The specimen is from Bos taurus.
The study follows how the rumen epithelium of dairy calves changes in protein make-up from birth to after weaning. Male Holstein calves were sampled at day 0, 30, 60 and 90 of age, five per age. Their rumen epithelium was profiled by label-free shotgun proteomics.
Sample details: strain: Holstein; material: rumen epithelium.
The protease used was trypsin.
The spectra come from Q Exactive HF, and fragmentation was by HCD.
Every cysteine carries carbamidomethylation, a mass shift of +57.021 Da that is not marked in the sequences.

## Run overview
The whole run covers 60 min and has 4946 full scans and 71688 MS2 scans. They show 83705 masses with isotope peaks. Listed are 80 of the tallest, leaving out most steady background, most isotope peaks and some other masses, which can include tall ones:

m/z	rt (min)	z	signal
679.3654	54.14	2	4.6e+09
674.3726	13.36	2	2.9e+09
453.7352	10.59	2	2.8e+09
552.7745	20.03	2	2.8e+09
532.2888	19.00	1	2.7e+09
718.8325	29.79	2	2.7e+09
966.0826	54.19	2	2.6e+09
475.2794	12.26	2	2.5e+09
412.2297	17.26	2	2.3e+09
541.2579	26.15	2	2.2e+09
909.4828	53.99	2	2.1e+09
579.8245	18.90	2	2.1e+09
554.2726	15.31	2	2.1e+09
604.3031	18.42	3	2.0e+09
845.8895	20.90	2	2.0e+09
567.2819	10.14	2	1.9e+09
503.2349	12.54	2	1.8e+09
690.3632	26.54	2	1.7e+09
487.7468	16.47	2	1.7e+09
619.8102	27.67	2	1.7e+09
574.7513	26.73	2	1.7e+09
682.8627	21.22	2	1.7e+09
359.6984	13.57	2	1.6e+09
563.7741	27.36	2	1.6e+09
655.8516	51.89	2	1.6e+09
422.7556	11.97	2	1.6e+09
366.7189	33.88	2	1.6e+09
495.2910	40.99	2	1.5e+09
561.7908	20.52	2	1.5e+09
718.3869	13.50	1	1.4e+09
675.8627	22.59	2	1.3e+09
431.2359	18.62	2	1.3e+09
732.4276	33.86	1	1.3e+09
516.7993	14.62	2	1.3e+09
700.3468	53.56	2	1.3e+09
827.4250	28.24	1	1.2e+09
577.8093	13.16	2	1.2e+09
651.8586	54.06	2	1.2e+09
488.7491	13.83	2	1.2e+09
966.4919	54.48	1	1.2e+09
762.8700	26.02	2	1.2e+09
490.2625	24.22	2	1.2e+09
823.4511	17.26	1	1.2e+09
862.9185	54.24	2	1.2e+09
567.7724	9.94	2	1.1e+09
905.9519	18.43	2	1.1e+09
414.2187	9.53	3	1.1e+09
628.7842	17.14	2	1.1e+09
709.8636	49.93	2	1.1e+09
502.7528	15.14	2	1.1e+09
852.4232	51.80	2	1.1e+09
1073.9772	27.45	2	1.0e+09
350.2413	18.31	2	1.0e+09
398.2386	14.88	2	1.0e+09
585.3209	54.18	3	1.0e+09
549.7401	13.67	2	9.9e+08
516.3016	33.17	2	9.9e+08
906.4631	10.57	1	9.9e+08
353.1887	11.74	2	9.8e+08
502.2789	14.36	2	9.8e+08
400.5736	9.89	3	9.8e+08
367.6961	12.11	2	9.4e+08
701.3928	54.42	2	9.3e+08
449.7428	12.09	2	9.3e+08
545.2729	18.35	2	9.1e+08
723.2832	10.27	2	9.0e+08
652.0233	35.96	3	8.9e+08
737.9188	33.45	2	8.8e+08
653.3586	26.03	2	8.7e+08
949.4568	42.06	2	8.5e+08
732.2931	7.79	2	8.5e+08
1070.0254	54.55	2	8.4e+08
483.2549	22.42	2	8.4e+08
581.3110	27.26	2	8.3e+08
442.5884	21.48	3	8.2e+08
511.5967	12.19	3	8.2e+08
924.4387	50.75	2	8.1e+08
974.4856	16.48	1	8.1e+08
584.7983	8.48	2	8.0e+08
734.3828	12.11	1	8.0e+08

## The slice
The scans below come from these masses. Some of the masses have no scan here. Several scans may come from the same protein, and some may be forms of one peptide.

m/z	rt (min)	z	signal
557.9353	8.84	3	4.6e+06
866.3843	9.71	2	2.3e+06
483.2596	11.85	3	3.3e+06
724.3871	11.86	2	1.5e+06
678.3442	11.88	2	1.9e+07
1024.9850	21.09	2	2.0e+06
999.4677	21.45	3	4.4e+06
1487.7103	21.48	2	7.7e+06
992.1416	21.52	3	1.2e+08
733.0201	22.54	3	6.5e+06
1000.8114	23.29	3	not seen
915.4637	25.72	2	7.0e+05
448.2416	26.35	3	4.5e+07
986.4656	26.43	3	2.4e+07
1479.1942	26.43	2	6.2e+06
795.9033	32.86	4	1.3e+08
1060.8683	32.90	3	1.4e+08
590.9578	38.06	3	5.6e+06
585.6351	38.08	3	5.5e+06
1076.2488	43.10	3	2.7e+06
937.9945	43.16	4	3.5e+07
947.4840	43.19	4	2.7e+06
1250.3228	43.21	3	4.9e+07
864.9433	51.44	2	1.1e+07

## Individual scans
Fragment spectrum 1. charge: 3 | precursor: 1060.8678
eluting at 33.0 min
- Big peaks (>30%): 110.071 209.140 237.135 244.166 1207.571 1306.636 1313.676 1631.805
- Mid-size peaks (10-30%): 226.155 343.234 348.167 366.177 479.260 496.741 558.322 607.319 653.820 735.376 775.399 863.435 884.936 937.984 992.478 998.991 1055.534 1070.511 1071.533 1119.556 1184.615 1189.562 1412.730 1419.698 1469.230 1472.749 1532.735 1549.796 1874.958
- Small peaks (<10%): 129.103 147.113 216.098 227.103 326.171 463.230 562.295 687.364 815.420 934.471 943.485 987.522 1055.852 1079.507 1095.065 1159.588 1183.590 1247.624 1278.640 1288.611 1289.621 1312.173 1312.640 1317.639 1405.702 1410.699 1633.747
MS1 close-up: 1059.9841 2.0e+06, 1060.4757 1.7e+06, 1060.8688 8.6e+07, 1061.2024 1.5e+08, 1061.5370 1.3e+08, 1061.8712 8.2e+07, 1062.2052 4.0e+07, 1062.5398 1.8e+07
Ions assigned: 244.166 = y2, 1306.636 = b11, 237.135 = b2, 209.140 = a2, 110.071 = imm H, 1631.805 = b14, 1313.676 = y11, 1207.571 = b10, 937.984 = y16 2+, 1874.958 = y16, 607.319 = b5, 1055.534 = b18 2+, 992.478 = b8, 1071.533 = y9, 1412.730 = y12, 479.260 = b4, 366.177 = b3, 884.936 = b15 2+, 735.376 = b6, 1469.230 = b25 2+, 1184.615 = y10, 863.435 = b7, 348.167 = b3-H2O, 1532.735 = b13, 226.155 = y2-H2O, 1472.749 = y25 2+, 1549.796 = y13, 775.399 = y13 2+, 1419.698 = b24 2+, 343.234 = y3, 653.820 = b11 2+, 496.741 = b8 2+, 558.322 = y5, 1189.562 = b10-H2O, 998.991 = b17 2+, 1119.556 = b19 2+, 943.485 = y8, 1079.507 = b9, 463.230 = int. PEVH, 227.103 = int. PE, 147.113 = y1, 216.098 = int. SQ, 1183.590 = b20 2+, 934.471 = b16 2+, 1278.640 = y22-H2O 2+, 326.171 = int. VPE, 1247.624 = b21 2+, 1289.621 = b11-NH3, 1288.611 = b11-H2O, 815.420 = y7, 1095.065 = y19 2+, 562.295 = int. PEVHV, 987.522 = y17 2+, 1410.699 = b24-H2O 2+, 1159.588 = y20 2+, 687.364 = y6, 129.103 = y1-H2O
Plausible peptides:
* HVELQQQESQVPEVHVELQQQESQVPK, very strong, 99%
Protein: Involucrin (IVL, A0ABI0P6Q9)

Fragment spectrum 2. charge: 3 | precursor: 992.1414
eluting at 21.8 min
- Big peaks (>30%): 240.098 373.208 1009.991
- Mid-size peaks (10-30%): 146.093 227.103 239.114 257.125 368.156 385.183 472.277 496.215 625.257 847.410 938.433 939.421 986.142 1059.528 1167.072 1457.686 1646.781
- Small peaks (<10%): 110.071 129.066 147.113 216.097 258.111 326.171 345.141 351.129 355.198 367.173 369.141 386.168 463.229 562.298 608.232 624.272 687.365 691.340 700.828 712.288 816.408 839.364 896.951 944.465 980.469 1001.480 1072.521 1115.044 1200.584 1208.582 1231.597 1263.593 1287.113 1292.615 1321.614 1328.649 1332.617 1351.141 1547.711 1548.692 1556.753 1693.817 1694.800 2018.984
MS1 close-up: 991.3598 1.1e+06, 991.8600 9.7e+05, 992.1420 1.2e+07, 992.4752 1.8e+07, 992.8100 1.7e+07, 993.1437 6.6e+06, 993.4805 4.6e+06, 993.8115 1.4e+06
Ions assigned: 373.208 = y3, 1009.991 = y17 2+, 240.098 = b2-NH3, 257.125 = b2, 368.156 = b3-NH3, 625.257 = b5-NH3, 1646.781 = b14, 1457.686 = y12, 227.103 = int. PE, 496.215 = b4-NH3, 986.142 = precursor-H2O 3+, 1167.072 = y20 2+, 939.421 = b8-NH3, 385.183 = b3, 938.433 = b8-H2O, 472.277 = y4, 1059.528 = y18 2+, 239.114 = b2-H2O, 847.410 = y14 2+, 1556.753 = y13, 687.365 = y6, 1001.480 = y17-NH3 2+, 1693.817 = y14, 147.113 = y1, 1231.597 = y21 2+, 562.298 = int. PEVHV, 1328.649 = y11, 839.364 = b7-H2O, 944.465 = y8, 1263.593 = b11-H2O, 216.097 = int. SQ, 2018.984 = y17, 1200.584 = y10, 367.173 = b3-H2O, 896.951 = y15 2+, 1287.113 = y22-NH3 2+, 816.408 = y7, 712.288 = b6-NH3, 1072.521 = y9, 1292.615 = b22-H2O 2+, 463.229 = int. PEVH, 110.071 = imm H, 1115.044 = y19-NH3 2+, 700.828 = b12-H2O 2+, 345.141 = int. QES, 624.272 = b5-H2O, 355.198 = y3-H2O, 1351.141 = y23-NH3 2+, 691.340 = int. PEVHVE, 386.168 = int. QQE, 326.171 = int. VPE
Plausible peptides:
* QQQQESQVPEVHVEQQQQESQVPEK, very strong, 99%
Protein: Involucrin (IVL, A0ABI0P6Q9)

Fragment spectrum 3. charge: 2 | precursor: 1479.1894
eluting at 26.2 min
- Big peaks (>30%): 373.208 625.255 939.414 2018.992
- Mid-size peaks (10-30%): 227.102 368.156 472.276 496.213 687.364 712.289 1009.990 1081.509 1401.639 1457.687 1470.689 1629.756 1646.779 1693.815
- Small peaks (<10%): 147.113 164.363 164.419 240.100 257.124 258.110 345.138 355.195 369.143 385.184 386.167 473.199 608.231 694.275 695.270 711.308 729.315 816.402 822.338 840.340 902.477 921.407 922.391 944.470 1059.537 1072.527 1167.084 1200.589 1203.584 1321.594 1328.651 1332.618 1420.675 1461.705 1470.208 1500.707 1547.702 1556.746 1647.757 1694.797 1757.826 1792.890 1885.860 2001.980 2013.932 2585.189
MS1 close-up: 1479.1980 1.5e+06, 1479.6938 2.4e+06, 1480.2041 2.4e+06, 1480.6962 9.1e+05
Relative to scan 2, the neutral mass is about 17.04 Da lighter. The peaks in common include scan 2's y11, y12, y13, y14, y17, y17 2+, y18 2+ and y20 2+. Shifted by that mass: scan 2's b14 to 1629.756.
Ions assigned: 373.208 = y3, 625.255 = b5, 939.414 = b8, 2018.992 = y17, 496.213 = b4, 1470.689 = precursor-NH3 2+, 1693.815 = y14, 1009.990 = y17 2+, 472.276 = y4, 712.289 = b6, 1457.687 = y12, 227.102 = int. PE, 1629.756 = b14, 687.364 = y6, 368.156 = b3, 1401.639 = b12, 822.338 = b7-H2O, 258.110 = int. QE, 1556.746 = y13, 1500.707 = b13, 1470.208 = precursor-H2O 2+, 1167.084 = y20 2+, 694.275 = b6-H2O, 1332.618 = b23-H2O 2+, 840.340 = b7, 147.113 = y1, 385.184 = int. QQQ, 257.124 = int. QQ, 2585.189 = b22, 473.199 = int. QQES, 921.407 = b8-H2O, 1328.651 = y11, 816.402 = y7, 1885.860 = b16, 1757.826 = b15, 608.231 = b5-NH3, 944.470 = y8, 355.195 = y3-H2O, 1792.890 = y15, 1059.537 = y18 2+, 2013.932 = b17, 1200.589 = y10, 695.270 = b6-NH3, 386.167 = int. QQE, 345.138 = int. QES, 240.100 = b2, 1072.527 = y9, 2001.980 = y17-NH3, 922.391 = b8-NH3
Plausible peptides:
* (-17.03)-QQQQESQVPEVHVEQQQQESQVPEK, very strong, 99%
Protein: Involucrin (IVL, A0ABI0P6Q9)

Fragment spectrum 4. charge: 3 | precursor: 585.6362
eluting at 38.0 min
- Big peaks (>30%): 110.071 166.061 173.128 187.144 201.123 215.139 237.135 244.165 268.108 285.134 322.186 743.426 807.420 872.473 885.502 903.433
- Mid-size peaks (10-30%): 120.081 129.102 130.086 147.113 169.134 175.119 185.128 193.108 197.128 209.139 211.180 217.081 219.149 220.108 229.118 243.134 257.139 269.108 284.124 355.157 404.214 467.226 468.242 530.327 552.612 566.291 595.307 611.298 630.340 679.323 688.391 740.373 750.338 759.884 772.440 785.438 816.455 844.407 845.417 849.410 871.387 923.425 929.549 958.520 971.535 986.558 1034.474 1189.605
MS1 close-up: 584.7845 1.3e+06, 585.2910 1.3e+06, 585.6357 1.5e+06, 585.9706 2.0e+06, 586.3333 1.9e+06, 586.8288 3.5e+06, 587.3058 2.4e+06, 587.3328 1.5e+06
Ions assigned: -
Plausible peptides: no confident match

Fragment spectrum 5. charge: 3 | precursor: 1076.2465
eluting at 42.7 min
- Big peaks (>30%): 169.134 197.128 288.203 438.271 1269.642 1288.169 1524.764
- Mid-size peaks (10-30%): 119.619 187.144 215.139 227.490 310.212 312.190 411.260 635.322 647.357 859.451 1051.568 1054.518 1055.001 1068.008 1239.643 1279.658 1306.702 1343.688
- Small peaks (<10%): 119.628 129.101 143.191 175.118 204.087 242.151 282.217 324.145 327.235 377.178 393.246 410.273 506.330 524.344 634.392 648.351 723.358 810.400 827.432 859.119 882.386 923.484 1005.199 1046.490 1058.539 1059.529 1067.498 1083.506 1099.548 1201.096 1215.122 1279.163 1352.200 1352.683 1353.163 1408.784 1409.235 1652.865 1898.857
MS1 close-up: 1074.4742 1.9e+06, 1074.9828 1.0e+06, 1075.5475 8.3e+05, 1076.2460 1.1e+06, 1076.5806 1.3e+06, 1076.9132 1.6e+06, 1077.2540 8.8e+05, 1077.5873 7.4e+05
Ions assigned: 1288.169 = y24 2+, 197.128 = b2-H2O, 1524.764 = y14, 438.271 = int. PVIQ, 1269.642 = y11, 310.212 = int. LPV, 1343.688 = y25-NH3 2+, 187.144 = a2, 1279.658 = y24-NH3 2+, 215.139 = b2, 1239.643 = y23 2+, 411.260 = b4, 312.190 = b3, 635.322 = y11 2+, 242.151 = int. IQ, 1352.200 = y25 2+, 1279.163 = y24-H2O 2+, 393.246 = b4-H2O, 129.101 = y1-H2O, 506.330 = b5-H2O, 1652.865 = y15, 410.273 = int. LKPA, 524.344 = b5, 634.392 = b6-H2O
Plausible peptides:
* TLPVIQPPALSQESLKPASPPTNTQQEQVK, strong, 90%
Protein: Involucrin (IVL, A0ABI0P6Q9)

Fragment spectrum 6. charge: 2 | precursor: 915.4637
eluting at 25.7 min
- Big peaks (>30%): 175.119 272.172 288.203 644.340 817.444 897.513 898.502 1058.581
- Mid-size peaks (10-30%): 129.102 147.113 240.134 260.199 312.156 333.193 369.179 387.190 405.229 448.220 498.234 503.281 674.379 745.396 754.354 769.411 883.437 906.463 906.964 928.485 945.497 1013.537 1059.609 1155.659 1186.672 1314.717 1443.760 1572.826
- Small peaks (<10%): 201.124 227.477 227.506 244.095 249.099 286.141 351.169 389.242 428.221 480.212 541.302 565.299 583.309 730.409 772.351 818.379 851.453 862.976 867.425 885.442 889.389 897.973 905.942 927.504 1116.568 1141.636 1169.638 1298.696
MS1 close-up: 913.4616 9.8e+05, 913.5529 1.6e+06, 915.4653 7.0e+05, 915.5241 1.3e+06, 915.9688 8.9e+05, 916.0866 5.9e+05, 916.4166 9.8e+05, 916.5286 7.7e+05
Ions assigned: 817.444 = y7, 1058.581 = y9, 906.964 = precursor-NH3 2+, 945.497 = y8, 240.134 = b2-H2O, 503.281 = y4, 129.102 = y1-H2O, 147.113 = y1, 1186.672 = y10, 1314.717 = y11, 260.199 = y2, 387.190 = b3, 906.463 = precursor-H2O 2+, 928.485 = y8-NH3, 498.234 = b8-H2O 2+, 1572.826 = y13, 1443.760 = y12, 369.179 = b3-H2O, 754.354 = b6-H2O, 927.504 = y8-H2O, 772.351 = b6, 389.242 = y3, 867.425 = b7-H2O, 1169.638 = y10-NH3, 730.409 = y6, 885.442 = b7
Plausible peptides:
* EKEEQQLQSNINELK, very strong, 99%
Protein: Early endosome antigen 1 (EEA1, A0AAA9T7M1)

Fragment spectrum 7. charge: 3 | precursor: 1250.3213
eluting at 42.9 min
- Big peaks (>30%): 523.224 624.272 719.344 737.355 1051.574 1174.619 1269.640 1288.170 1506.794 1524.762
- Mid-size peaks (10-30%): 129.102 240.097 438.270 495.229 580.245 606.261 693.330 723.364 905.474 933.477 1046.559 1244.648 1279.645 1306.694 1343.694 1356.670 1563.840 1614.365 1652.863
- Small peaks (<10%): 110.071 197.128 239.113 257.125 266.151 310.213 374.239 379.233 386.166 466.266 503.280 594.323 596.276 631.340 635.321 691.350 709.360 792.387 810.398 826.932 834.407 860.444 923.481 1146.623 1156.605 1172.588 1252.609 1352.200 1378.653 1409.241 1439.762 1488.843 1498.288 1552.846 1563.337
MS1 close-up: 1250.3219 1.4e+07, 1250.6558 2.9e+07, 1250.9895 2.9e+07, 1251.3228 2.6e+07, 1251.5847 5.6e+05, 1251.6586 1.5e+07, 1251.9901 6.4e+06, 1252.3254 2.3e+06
Against scan 5, the neutral mass is about 522.22 Da heavier. Recurring here: that scan's y11, y11 2+, y14, y15, y24 2+ and y25 2+. Moved by the same mass: scan 5's b2 to 737.355 (b6 here), b3 to 834.407 (b7 here), b4 to 933.477 (b8 here), b5 to 1046.559 (b9 here).
Ions assigned: 1524.762 = y14, 1174.619 = b10, 737.355 = b6, 624.272 = b5, 719.344 = b6-H2O, 1288.170 = y24 2+, 1269.640 = y11, 1506.794 = y28 2+, 523.224 = b4, 1046.559 = b9, 606.261 = b5-H2O, 933.477 = b8, 1244.648 = precursor-NH3 3+, 1563.840 = y29 2+ M+1, 1356.670 = y12, 129.102 = y1-H2O, 1343.694 = y25-NH3 2+, 495.229 = a4, 1279.645 = y24-NH3 2+, 1652.863 = y15, 240.097 = b2-H2O, 438.270 = int. PVIQ, 1156.605 = b10-H2O, 379.233 = int. PPAL, 110.071 = imm H, 1498.288 = y28-NH3 2+, 266.151 = int. PPA, 1172.588 = y10, 826.932 = y15 2+, 239.113 = int. HT, 709.360 = a6, 386.166 = b3, 197.128 = int. PV, 503.280 = y4, 1552.846 = b14, 596.276 = a5, 860.444 = y7, 1563.337 = y29 2+, 1146.623 = a10, 631.340 = y5, 834.407 = b7, 310.213 = int. LPV, 374.239 = y3, 635.321 = y11 2+, 1252.609 = y11-NH3, 1352.200 = y25 2+, 594.323 = int. PPALSQ, 466.266 = int. PPALS, 1439.762 = b13, 257.125 = int. QQ
Plausible peptides:
* (+42.01)-SQQHTLPVIQPPALSQESLKPASPPTNTQQEQVK, very strong, 99%
Protein: Involucrin (IVL, A0ABI0P6Q9)

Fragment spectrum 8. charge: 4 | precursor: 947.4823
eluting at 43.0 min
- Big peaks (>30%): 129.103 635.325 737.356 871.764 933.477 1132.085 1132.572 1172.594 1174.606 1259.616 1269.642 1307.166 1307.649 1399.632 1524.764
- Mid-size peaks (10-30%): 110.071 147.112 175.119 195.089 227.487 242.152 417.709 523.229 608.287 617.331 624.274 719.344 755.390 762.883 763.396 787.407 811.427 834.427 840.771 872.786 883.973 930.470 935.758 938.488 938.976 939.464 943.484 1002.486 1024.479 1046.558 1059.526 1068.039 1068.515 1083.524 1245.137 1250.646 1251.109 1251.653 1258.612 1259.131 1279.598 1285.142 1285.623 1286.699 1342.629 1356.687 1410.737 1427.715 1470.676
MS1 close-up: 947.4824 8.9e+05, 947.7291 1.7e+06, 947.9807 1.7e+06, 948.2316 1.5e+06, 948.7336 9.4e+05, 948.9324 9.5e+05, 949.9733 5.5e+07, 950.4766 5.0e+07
Ions assigned: 635.325 = y11 2+, 1269.642 = y11, 1132.085 = b20 2+, 1172.594 = y10, 1524.764 = y14, 129.103 = y1-H2O, 1259.616 = b23 2+, 762.883 = y14 2+, 1251.109 = b23-NH3 2+, 1251.653 = y11-H2O, 938.488 = b26 3+, 1002.486 = b18-H2O 2+, 1427.715 = y13, 1068.039 = b19 2+, 1356.687 = y12, 1250.646 = b23-H2O 2+, 110.071 = imm H, 787.407 = b21 3+, 147.112 = y1, 1059.526 = b19-NH3 2+
Plausible peptides:
* S(+79.97)QQHTLPVIQPPALSQESLKPASPPTNTQQEQVK, very weak, 30%
Protein: Involucrin (IVL, A0ABI0P6Q9), if the peptide is right

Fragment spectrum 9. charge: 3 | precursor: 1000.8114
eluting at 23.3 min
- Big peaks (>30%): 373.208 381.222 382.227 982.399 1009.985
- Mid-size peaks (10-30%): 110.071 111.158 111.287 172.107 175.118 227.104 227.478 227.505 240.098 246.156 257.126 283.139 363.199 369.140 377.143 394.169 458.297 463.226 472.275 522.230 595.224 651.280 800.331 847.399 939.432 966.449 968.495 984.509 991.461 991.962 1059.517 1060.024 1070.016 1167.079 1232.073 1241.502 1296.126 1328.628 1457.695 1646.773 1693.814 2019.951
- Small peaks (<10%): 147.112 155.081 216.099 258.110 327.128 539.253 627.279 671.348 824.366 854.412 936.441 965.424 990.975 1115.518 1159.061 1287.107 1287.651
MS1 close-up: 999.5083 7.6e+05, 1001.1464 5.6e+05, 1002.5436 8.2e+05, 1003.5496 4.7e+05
Against scan 2, this peptide measures about 26.01 Da heavier. Recurring here: scan 2's y4, y11, y12, y14, y14 2+, y17 2+, y18 2+ and y20 2+. Shifted by that mass: scan 2's b2 to 283.139.
Ions assigned: 373.208 = y3, 1009.985 = y17 2+, 283.139 = b2, 1060.024 = y18 2+ M+1, 394.169 = b3-NH3, 522.230 = b4-NH3, 1167.079 = y20 2+, 847.399 = y14 2+, 1457.695 = y12, 1328.628 = y11, 651.280 = b5-NH3, 110.071 = imm H, 1059.517 = y18 2+, 472.275 = y4, 463.226 = int. PEVH, 1693.814 = y14, 1287.107 = y22-NH3 2+, 539.253 = b4, 155.081 = b1, 965.424 = b8-NH3, 147.112 = y1
Plausible peptides:
* (+26.02)-QQQQESQVPEVHVEQQQQESQVPEK, weak, 50%
Protein: Involucrin (IVL, A0ABI0P6Q9), if the peptide is right

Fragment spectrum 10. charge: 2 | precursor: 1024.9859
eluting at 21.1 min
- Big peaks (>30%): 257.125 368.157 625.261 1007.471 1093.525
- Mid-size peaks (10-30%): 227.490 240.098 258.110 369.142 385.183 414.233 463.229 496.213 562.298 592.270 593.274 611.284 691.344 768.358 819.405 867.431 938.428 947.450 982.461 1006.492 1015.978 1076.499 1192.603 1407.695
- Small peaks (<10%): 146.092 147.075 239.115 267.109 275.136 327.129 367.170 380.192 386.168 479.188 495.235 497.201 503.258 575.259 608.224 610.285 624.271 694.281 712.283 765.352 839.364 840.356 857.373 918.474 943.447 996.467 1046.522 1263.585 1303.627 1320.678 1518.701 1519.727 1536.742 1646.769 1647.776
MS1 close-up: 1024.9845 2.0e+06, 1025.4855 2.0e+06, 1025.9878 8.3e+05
Compared with scan 2, the neutral mass is about 925.45 Da lighter. The peaks in common include that scan's b2, b3 and b14. Shifted by that mass: scan 2's y9 to 147.075 (y1 here), y10 to 275.136 (y2 here), y14 to 768.358 (y6 here), y17 to 1093.525 (y9 here).
Ions assigned: 1093.525 = y9, 257.125 = b2, 625.261 = b5-NH3, 368.157 = b3-NH3, 240.098 = b2-NH3, 768.358 = y6, 496.213 = b4-NH3, 562.298 = int. PEVHV, 385.183 = b3, 1076.499 = y9-NH3, 938.428 = b8-H2O, 258.110 = y2-NH3, 1407.695 = y12, 463.229 = int. PEVH, 1015.978 = precursor-H2O 2+, 691.344 = int. PEVHVE, 1192.603 = y10, 867.431 = y7, 386.168 = y3-NH3, 1536.742 = y13, 839.364 = b7-H2O, 239.115 = b2-H2O, 624.271 = b5-H2O, 1519.727 = y13-NH3, 1647.776 = y14-NH3, 996.467 = y8, 147.075 = y1, 1303.627 = y11-NH3, 943.447 = b16-NH3 2+, 712.283 = b6-NH3, 495.235 = b4-H2O, 367.170 = b3-H2O, 1646.769 = b14, 840.356 = b7-NH3, 1263.585 = b11-H2O, 275.136 = y2, 857.373 = b7, 1320.678 = y11, 1518.701 = y13-H2O
Plausible peptides:
* QQQQESQVPEVHVEQQQ, very strong, 99%
Protein: Involucrin (IVL, A0ABI0P6Q9)

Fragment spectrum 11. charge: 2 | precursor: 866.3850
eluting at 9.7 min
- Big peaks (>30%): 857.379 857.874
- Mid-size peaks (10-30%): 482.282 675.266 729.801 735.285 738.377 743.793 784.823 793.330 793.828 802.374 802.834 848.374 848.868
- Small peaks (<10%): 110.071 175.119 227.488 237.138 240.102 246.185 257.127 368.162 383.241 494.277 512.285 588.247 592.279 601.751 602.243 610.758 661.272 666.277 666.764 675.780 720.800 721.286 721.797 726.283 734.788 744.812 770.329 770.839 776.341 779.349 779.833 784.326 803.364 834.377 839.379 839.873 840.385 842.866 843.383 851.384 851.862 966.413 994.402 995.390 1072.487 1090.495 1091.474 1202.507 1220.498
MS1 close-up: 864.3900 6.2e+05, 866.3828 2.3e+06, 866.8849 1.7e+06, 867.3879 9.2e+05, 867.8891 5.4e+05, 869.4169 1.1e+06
Ions assigned: -
Plausible peptides: no confident match

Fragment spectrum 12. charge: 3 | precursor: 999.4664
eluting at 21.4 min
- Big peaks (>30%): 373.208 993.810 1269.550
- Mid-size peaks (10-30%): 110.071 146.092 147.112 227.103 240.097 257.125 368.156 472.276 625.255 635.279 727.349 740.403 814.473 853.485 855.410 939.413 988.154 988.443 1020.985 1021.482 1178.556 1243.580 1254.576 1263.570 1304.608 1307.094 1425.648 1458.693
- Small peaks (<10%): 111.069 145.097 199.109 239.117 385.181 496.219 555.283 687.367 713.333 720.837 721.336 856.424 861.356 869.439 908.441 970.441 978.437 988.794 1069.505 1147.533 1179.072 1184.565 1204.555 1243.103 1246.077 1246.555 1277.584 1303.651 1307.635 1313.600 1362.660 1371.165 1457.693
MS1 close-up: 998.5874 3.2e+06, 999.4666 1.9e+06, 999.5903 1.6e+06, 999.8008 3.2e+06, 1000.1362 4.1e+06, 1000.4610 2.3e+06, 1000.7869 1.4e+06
Ions assigned: -
Plausible peptides: unassigned

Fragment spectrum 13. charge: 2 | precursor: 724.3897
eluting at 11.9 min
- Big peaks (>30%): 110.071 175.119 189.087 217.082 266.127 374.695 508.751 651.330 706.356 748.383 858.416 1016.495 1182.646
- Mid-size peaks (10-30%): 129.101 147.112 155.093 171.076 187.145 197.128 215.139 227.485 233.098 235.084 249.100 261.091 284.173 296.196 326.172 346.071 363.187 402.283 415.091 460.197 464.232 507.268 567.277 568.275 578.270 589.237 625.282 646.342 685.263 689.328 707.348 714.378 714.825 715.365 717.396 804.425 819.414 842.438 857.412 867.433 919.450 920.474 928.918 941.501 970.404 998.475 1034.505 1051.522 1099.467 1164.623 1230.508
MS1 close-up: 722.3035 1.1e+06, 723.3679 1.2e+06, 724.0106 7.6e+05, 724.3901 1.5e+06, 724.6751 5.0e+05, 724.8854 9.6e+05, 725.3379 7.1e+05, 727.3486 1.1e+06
Ions assigned: 110.071 = imm H, 651.330 = b11 2+, 266.127 = b2, 1182.646 = y10, 147.112 = y1, 284.173 = y2, 129.101 = y1-H2O, 1034.505 = b9-NH3, 249.100 = b2-NH3, 714.378 = y6, 842.438 = y7, 1164.623 = b10, 1051.522 = b9, 941.501 = y8, 507.268 = b4
Plausible peptides:
* HQLQVQTESLHK, very strong, 99%
Protein: Early endosome antigen 1 (EEA1, A0AAA9T7M1)

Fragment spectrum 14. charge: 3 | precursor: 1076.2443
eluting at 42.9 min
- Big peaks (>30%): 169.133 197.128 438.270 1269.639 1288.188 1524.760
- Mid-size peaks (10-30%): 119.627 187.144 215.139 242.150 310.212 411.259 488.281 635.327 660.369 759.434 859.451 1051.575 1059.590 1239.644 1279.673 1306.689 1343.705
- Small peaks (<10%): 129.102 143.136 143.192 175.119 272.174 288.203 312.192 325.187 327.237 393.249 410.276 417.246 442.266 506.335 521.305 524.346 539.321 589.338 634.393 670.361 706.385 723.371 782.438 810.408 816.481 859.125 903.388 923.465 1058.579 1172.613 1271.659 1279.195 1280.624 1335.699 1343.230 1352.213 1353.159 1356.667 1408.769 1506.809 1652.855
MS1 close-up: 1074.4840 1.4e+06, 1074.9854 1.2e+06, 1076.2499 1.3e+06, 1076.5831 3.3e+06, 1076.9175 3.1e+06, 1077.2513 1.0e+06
The same precursor as scan 5 and at about the same time. Recurring here: that scan's b5, y11, y11 2+, y14, y15, y23 2+, y24 2+ and y25 2+.
Ions assigned: 1288.188 = y24 2+, 197.128 = b2-H2O, 1524.760 = y14, 438.270 = int. PVIQ, 1269.639 = y11, 310.212 = int. LPV, 1343.705 = y25-NH3 2+, 187.144 = a2, 635.327 = y11 2+, 1279.673 = y24-NH3 2+, 411.259 = b4, 1239.644 = y23 2+, 242.150 = int. IQ, 215.139 = b2, 312.192 = b3, 129.102 = y1-H2O, 1356.667 = y12, 1652.855 = y15, 524.346 = b5, 634.393 = b6-H2O, 1172.613 = y10, 1408.769 = y26 2+, 506.335 = b5-H2O, 393.249 = b4-H2O, 1352.213 = y25 2+, 1506.809 = y28 2+, 410.276 = int. LKPA
Plausible peptides:
* TLPVIQPPALSQESLKPASPPTNTQQEQVK, strong, 90%
Protein: Involucrin (IVL, A0ABI0P6Q9)

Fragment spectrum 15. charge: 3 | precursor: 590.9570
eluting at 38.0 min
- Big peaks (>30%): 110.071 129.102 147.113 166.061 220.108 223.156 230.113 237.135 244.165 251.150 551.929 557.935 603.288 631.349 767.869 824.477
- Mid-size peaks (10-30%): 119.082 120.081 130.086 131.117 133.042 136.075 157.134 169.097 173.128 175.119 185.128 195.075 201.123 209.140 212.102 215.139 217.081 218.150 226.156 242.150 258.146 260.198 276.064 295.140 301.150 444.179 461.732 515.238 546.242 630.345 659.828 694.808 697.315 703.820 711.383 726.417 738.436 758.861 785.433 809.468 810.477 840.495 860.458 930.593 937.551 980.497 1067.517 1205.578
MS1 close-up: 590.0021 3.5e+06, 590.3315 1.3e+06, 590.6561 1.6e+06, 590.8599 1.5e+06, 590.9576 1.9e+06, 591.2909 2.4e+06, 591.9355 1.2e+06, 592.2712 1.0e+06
Ions assigned: 110.071 = imm H, 767.869 = y14 2+, 237.135 = b2, 557.935 = y15 3+, 147.113 = y1, 129.102 = y1-H2O, 603.288 = y11 2+, 758.861 = y14-H2O 2+, 444.179 = b8 2+, 209.140 = a2, 130.086 = y1-NH3, 1205.578 = y11, 785.433 = y7, 659.828 = y12 2+, 546.242 = y10-NH3 2+, 258.146 = y2-H2O
Plausible peptides:
* VHSELPGEVPLELGEK + a calcium ion in place of two protons (+37.947 Da) (site open), weak, 40%
Protein: Involucrin (IVL, A0ABI0P6Q9), if the peptide is right

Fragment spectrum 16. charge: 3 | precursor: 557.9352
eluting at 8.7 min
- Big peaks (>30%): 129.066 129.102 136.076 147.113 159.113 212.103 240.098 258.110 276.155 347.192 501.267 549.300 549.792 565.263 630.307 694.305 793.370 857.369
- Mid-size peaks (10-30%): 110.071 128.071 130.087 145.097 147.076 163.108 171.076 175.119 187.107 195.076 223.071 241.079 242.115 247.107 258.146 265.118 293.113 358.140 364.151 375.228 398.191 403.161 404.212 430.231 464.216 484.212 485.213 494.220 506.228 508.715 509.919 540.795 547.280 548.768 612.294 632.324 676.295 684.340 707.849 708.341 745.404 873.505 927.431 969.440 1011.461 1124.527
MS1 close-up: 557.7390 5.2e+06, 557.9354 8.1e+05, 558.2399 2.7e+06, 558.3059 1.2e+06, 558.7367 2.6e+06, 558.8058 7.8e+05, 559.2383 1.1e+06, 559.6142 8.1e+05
Ions assigned: 147.113 = y1, 276.155 = y2, 159.113 = a2, 129.102 = y1-H2O, 258.146 = y2-H2O, 548.768 = y9 2+, 130.087 = y1-NH3, 187.107 = b2
Plausible peptides:
* VSDCLKNSQSEFEK at M+1, weak, 55%
Protein: Early endosome antigen 1 (EEA1, A0AAA9T7M1), if the peptide is right

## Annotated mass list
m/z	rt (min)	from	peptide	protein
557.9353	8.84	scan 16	VSDCLKNSQSEFEK at M+1 (uncertain)	EEA1, if the peptide is right
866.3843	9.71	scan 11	unknown	-
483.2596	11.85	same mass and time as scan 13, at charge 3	HQLQVQTESLHK	EEA1
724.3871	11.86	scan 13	HQLQVQTESLHK	EEA1
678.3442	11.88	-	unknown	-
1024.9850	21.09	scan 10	QQQQESQVPEVHVEQQQ	IVL
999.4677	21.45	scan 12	unknown	-
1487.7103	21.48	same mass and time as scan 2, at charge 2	QQQQESQVPEVHVEQQQQESQVPEK	IVL
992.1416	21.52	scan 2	QQQQESQVPEVHVEQQQQESQVPEK	IVL
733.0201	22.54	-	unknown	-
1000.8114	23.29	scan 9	(+26.02)-QQQQESQVPEVHVEQQQQESQVPEK (uncertain)	IVL, if the peptide is right
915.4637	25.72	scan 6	EKEEQQLQSNINELK	EEA1
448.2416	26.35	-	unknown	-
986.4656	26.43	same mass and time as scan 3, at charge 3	(-17.03)-QQQQESQVPEVHVEQQQQESQVPEK	IVL
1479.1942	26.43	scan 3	(-17.03)-QQQQESQVPEVHVEQQQQESQVPEK	IVL
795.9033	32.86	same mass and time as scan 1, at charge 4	HVELQQQESQVPEVHVELQQQESQVPK	IVL
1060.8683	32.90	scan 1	HVELQQQESQVPEVHVELQQQESQVPK	IVL
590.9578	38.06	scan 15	VHSELPGEVPLELGEK and a calcium ion in place of two protons (+37.947 Da), position not fixed by the fragments (only a guess)	IVL, if the peptide is right
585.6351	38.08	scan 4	unknown	-
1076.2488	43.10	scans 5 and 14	TLPVIQPPALSQESLKPASPPTNTQQEQVK	IVL
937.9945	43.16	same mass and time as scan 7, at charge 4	(+42.01)-SQQHTLPVIQPPALSQESLKPASPPTNTQQEQVK	IVL
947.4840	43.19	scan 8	S(+79.97)QQHTLPVIQPPALSQESLKPASPPTNTQQEQVK (only a guess)	IVL, if the peptide is right
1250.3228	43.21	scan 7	(+42.01)-SQQHTLPVIQPPALSQESLKPASPPTNTQQEQVK	IVL
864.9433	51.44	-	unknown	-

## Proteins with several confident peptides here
- Scans 1, 2, 3, 5, 7, 10 and 14: 5 peptides of Involucrin (IVL, A0ABI0P6Q9). These scans cover residues 2-35 and 244-295 of its 422 residues. Scans 8, 9 and 15 may belong here too.
- Scans 6 and 13: 2 peptides of Early endosome antigen 1 (EEA1, A0AAA9T7M1). These scans cover residues 954-965 and 1006-1020 of its 1466 residues. Scan 16 may belong here too.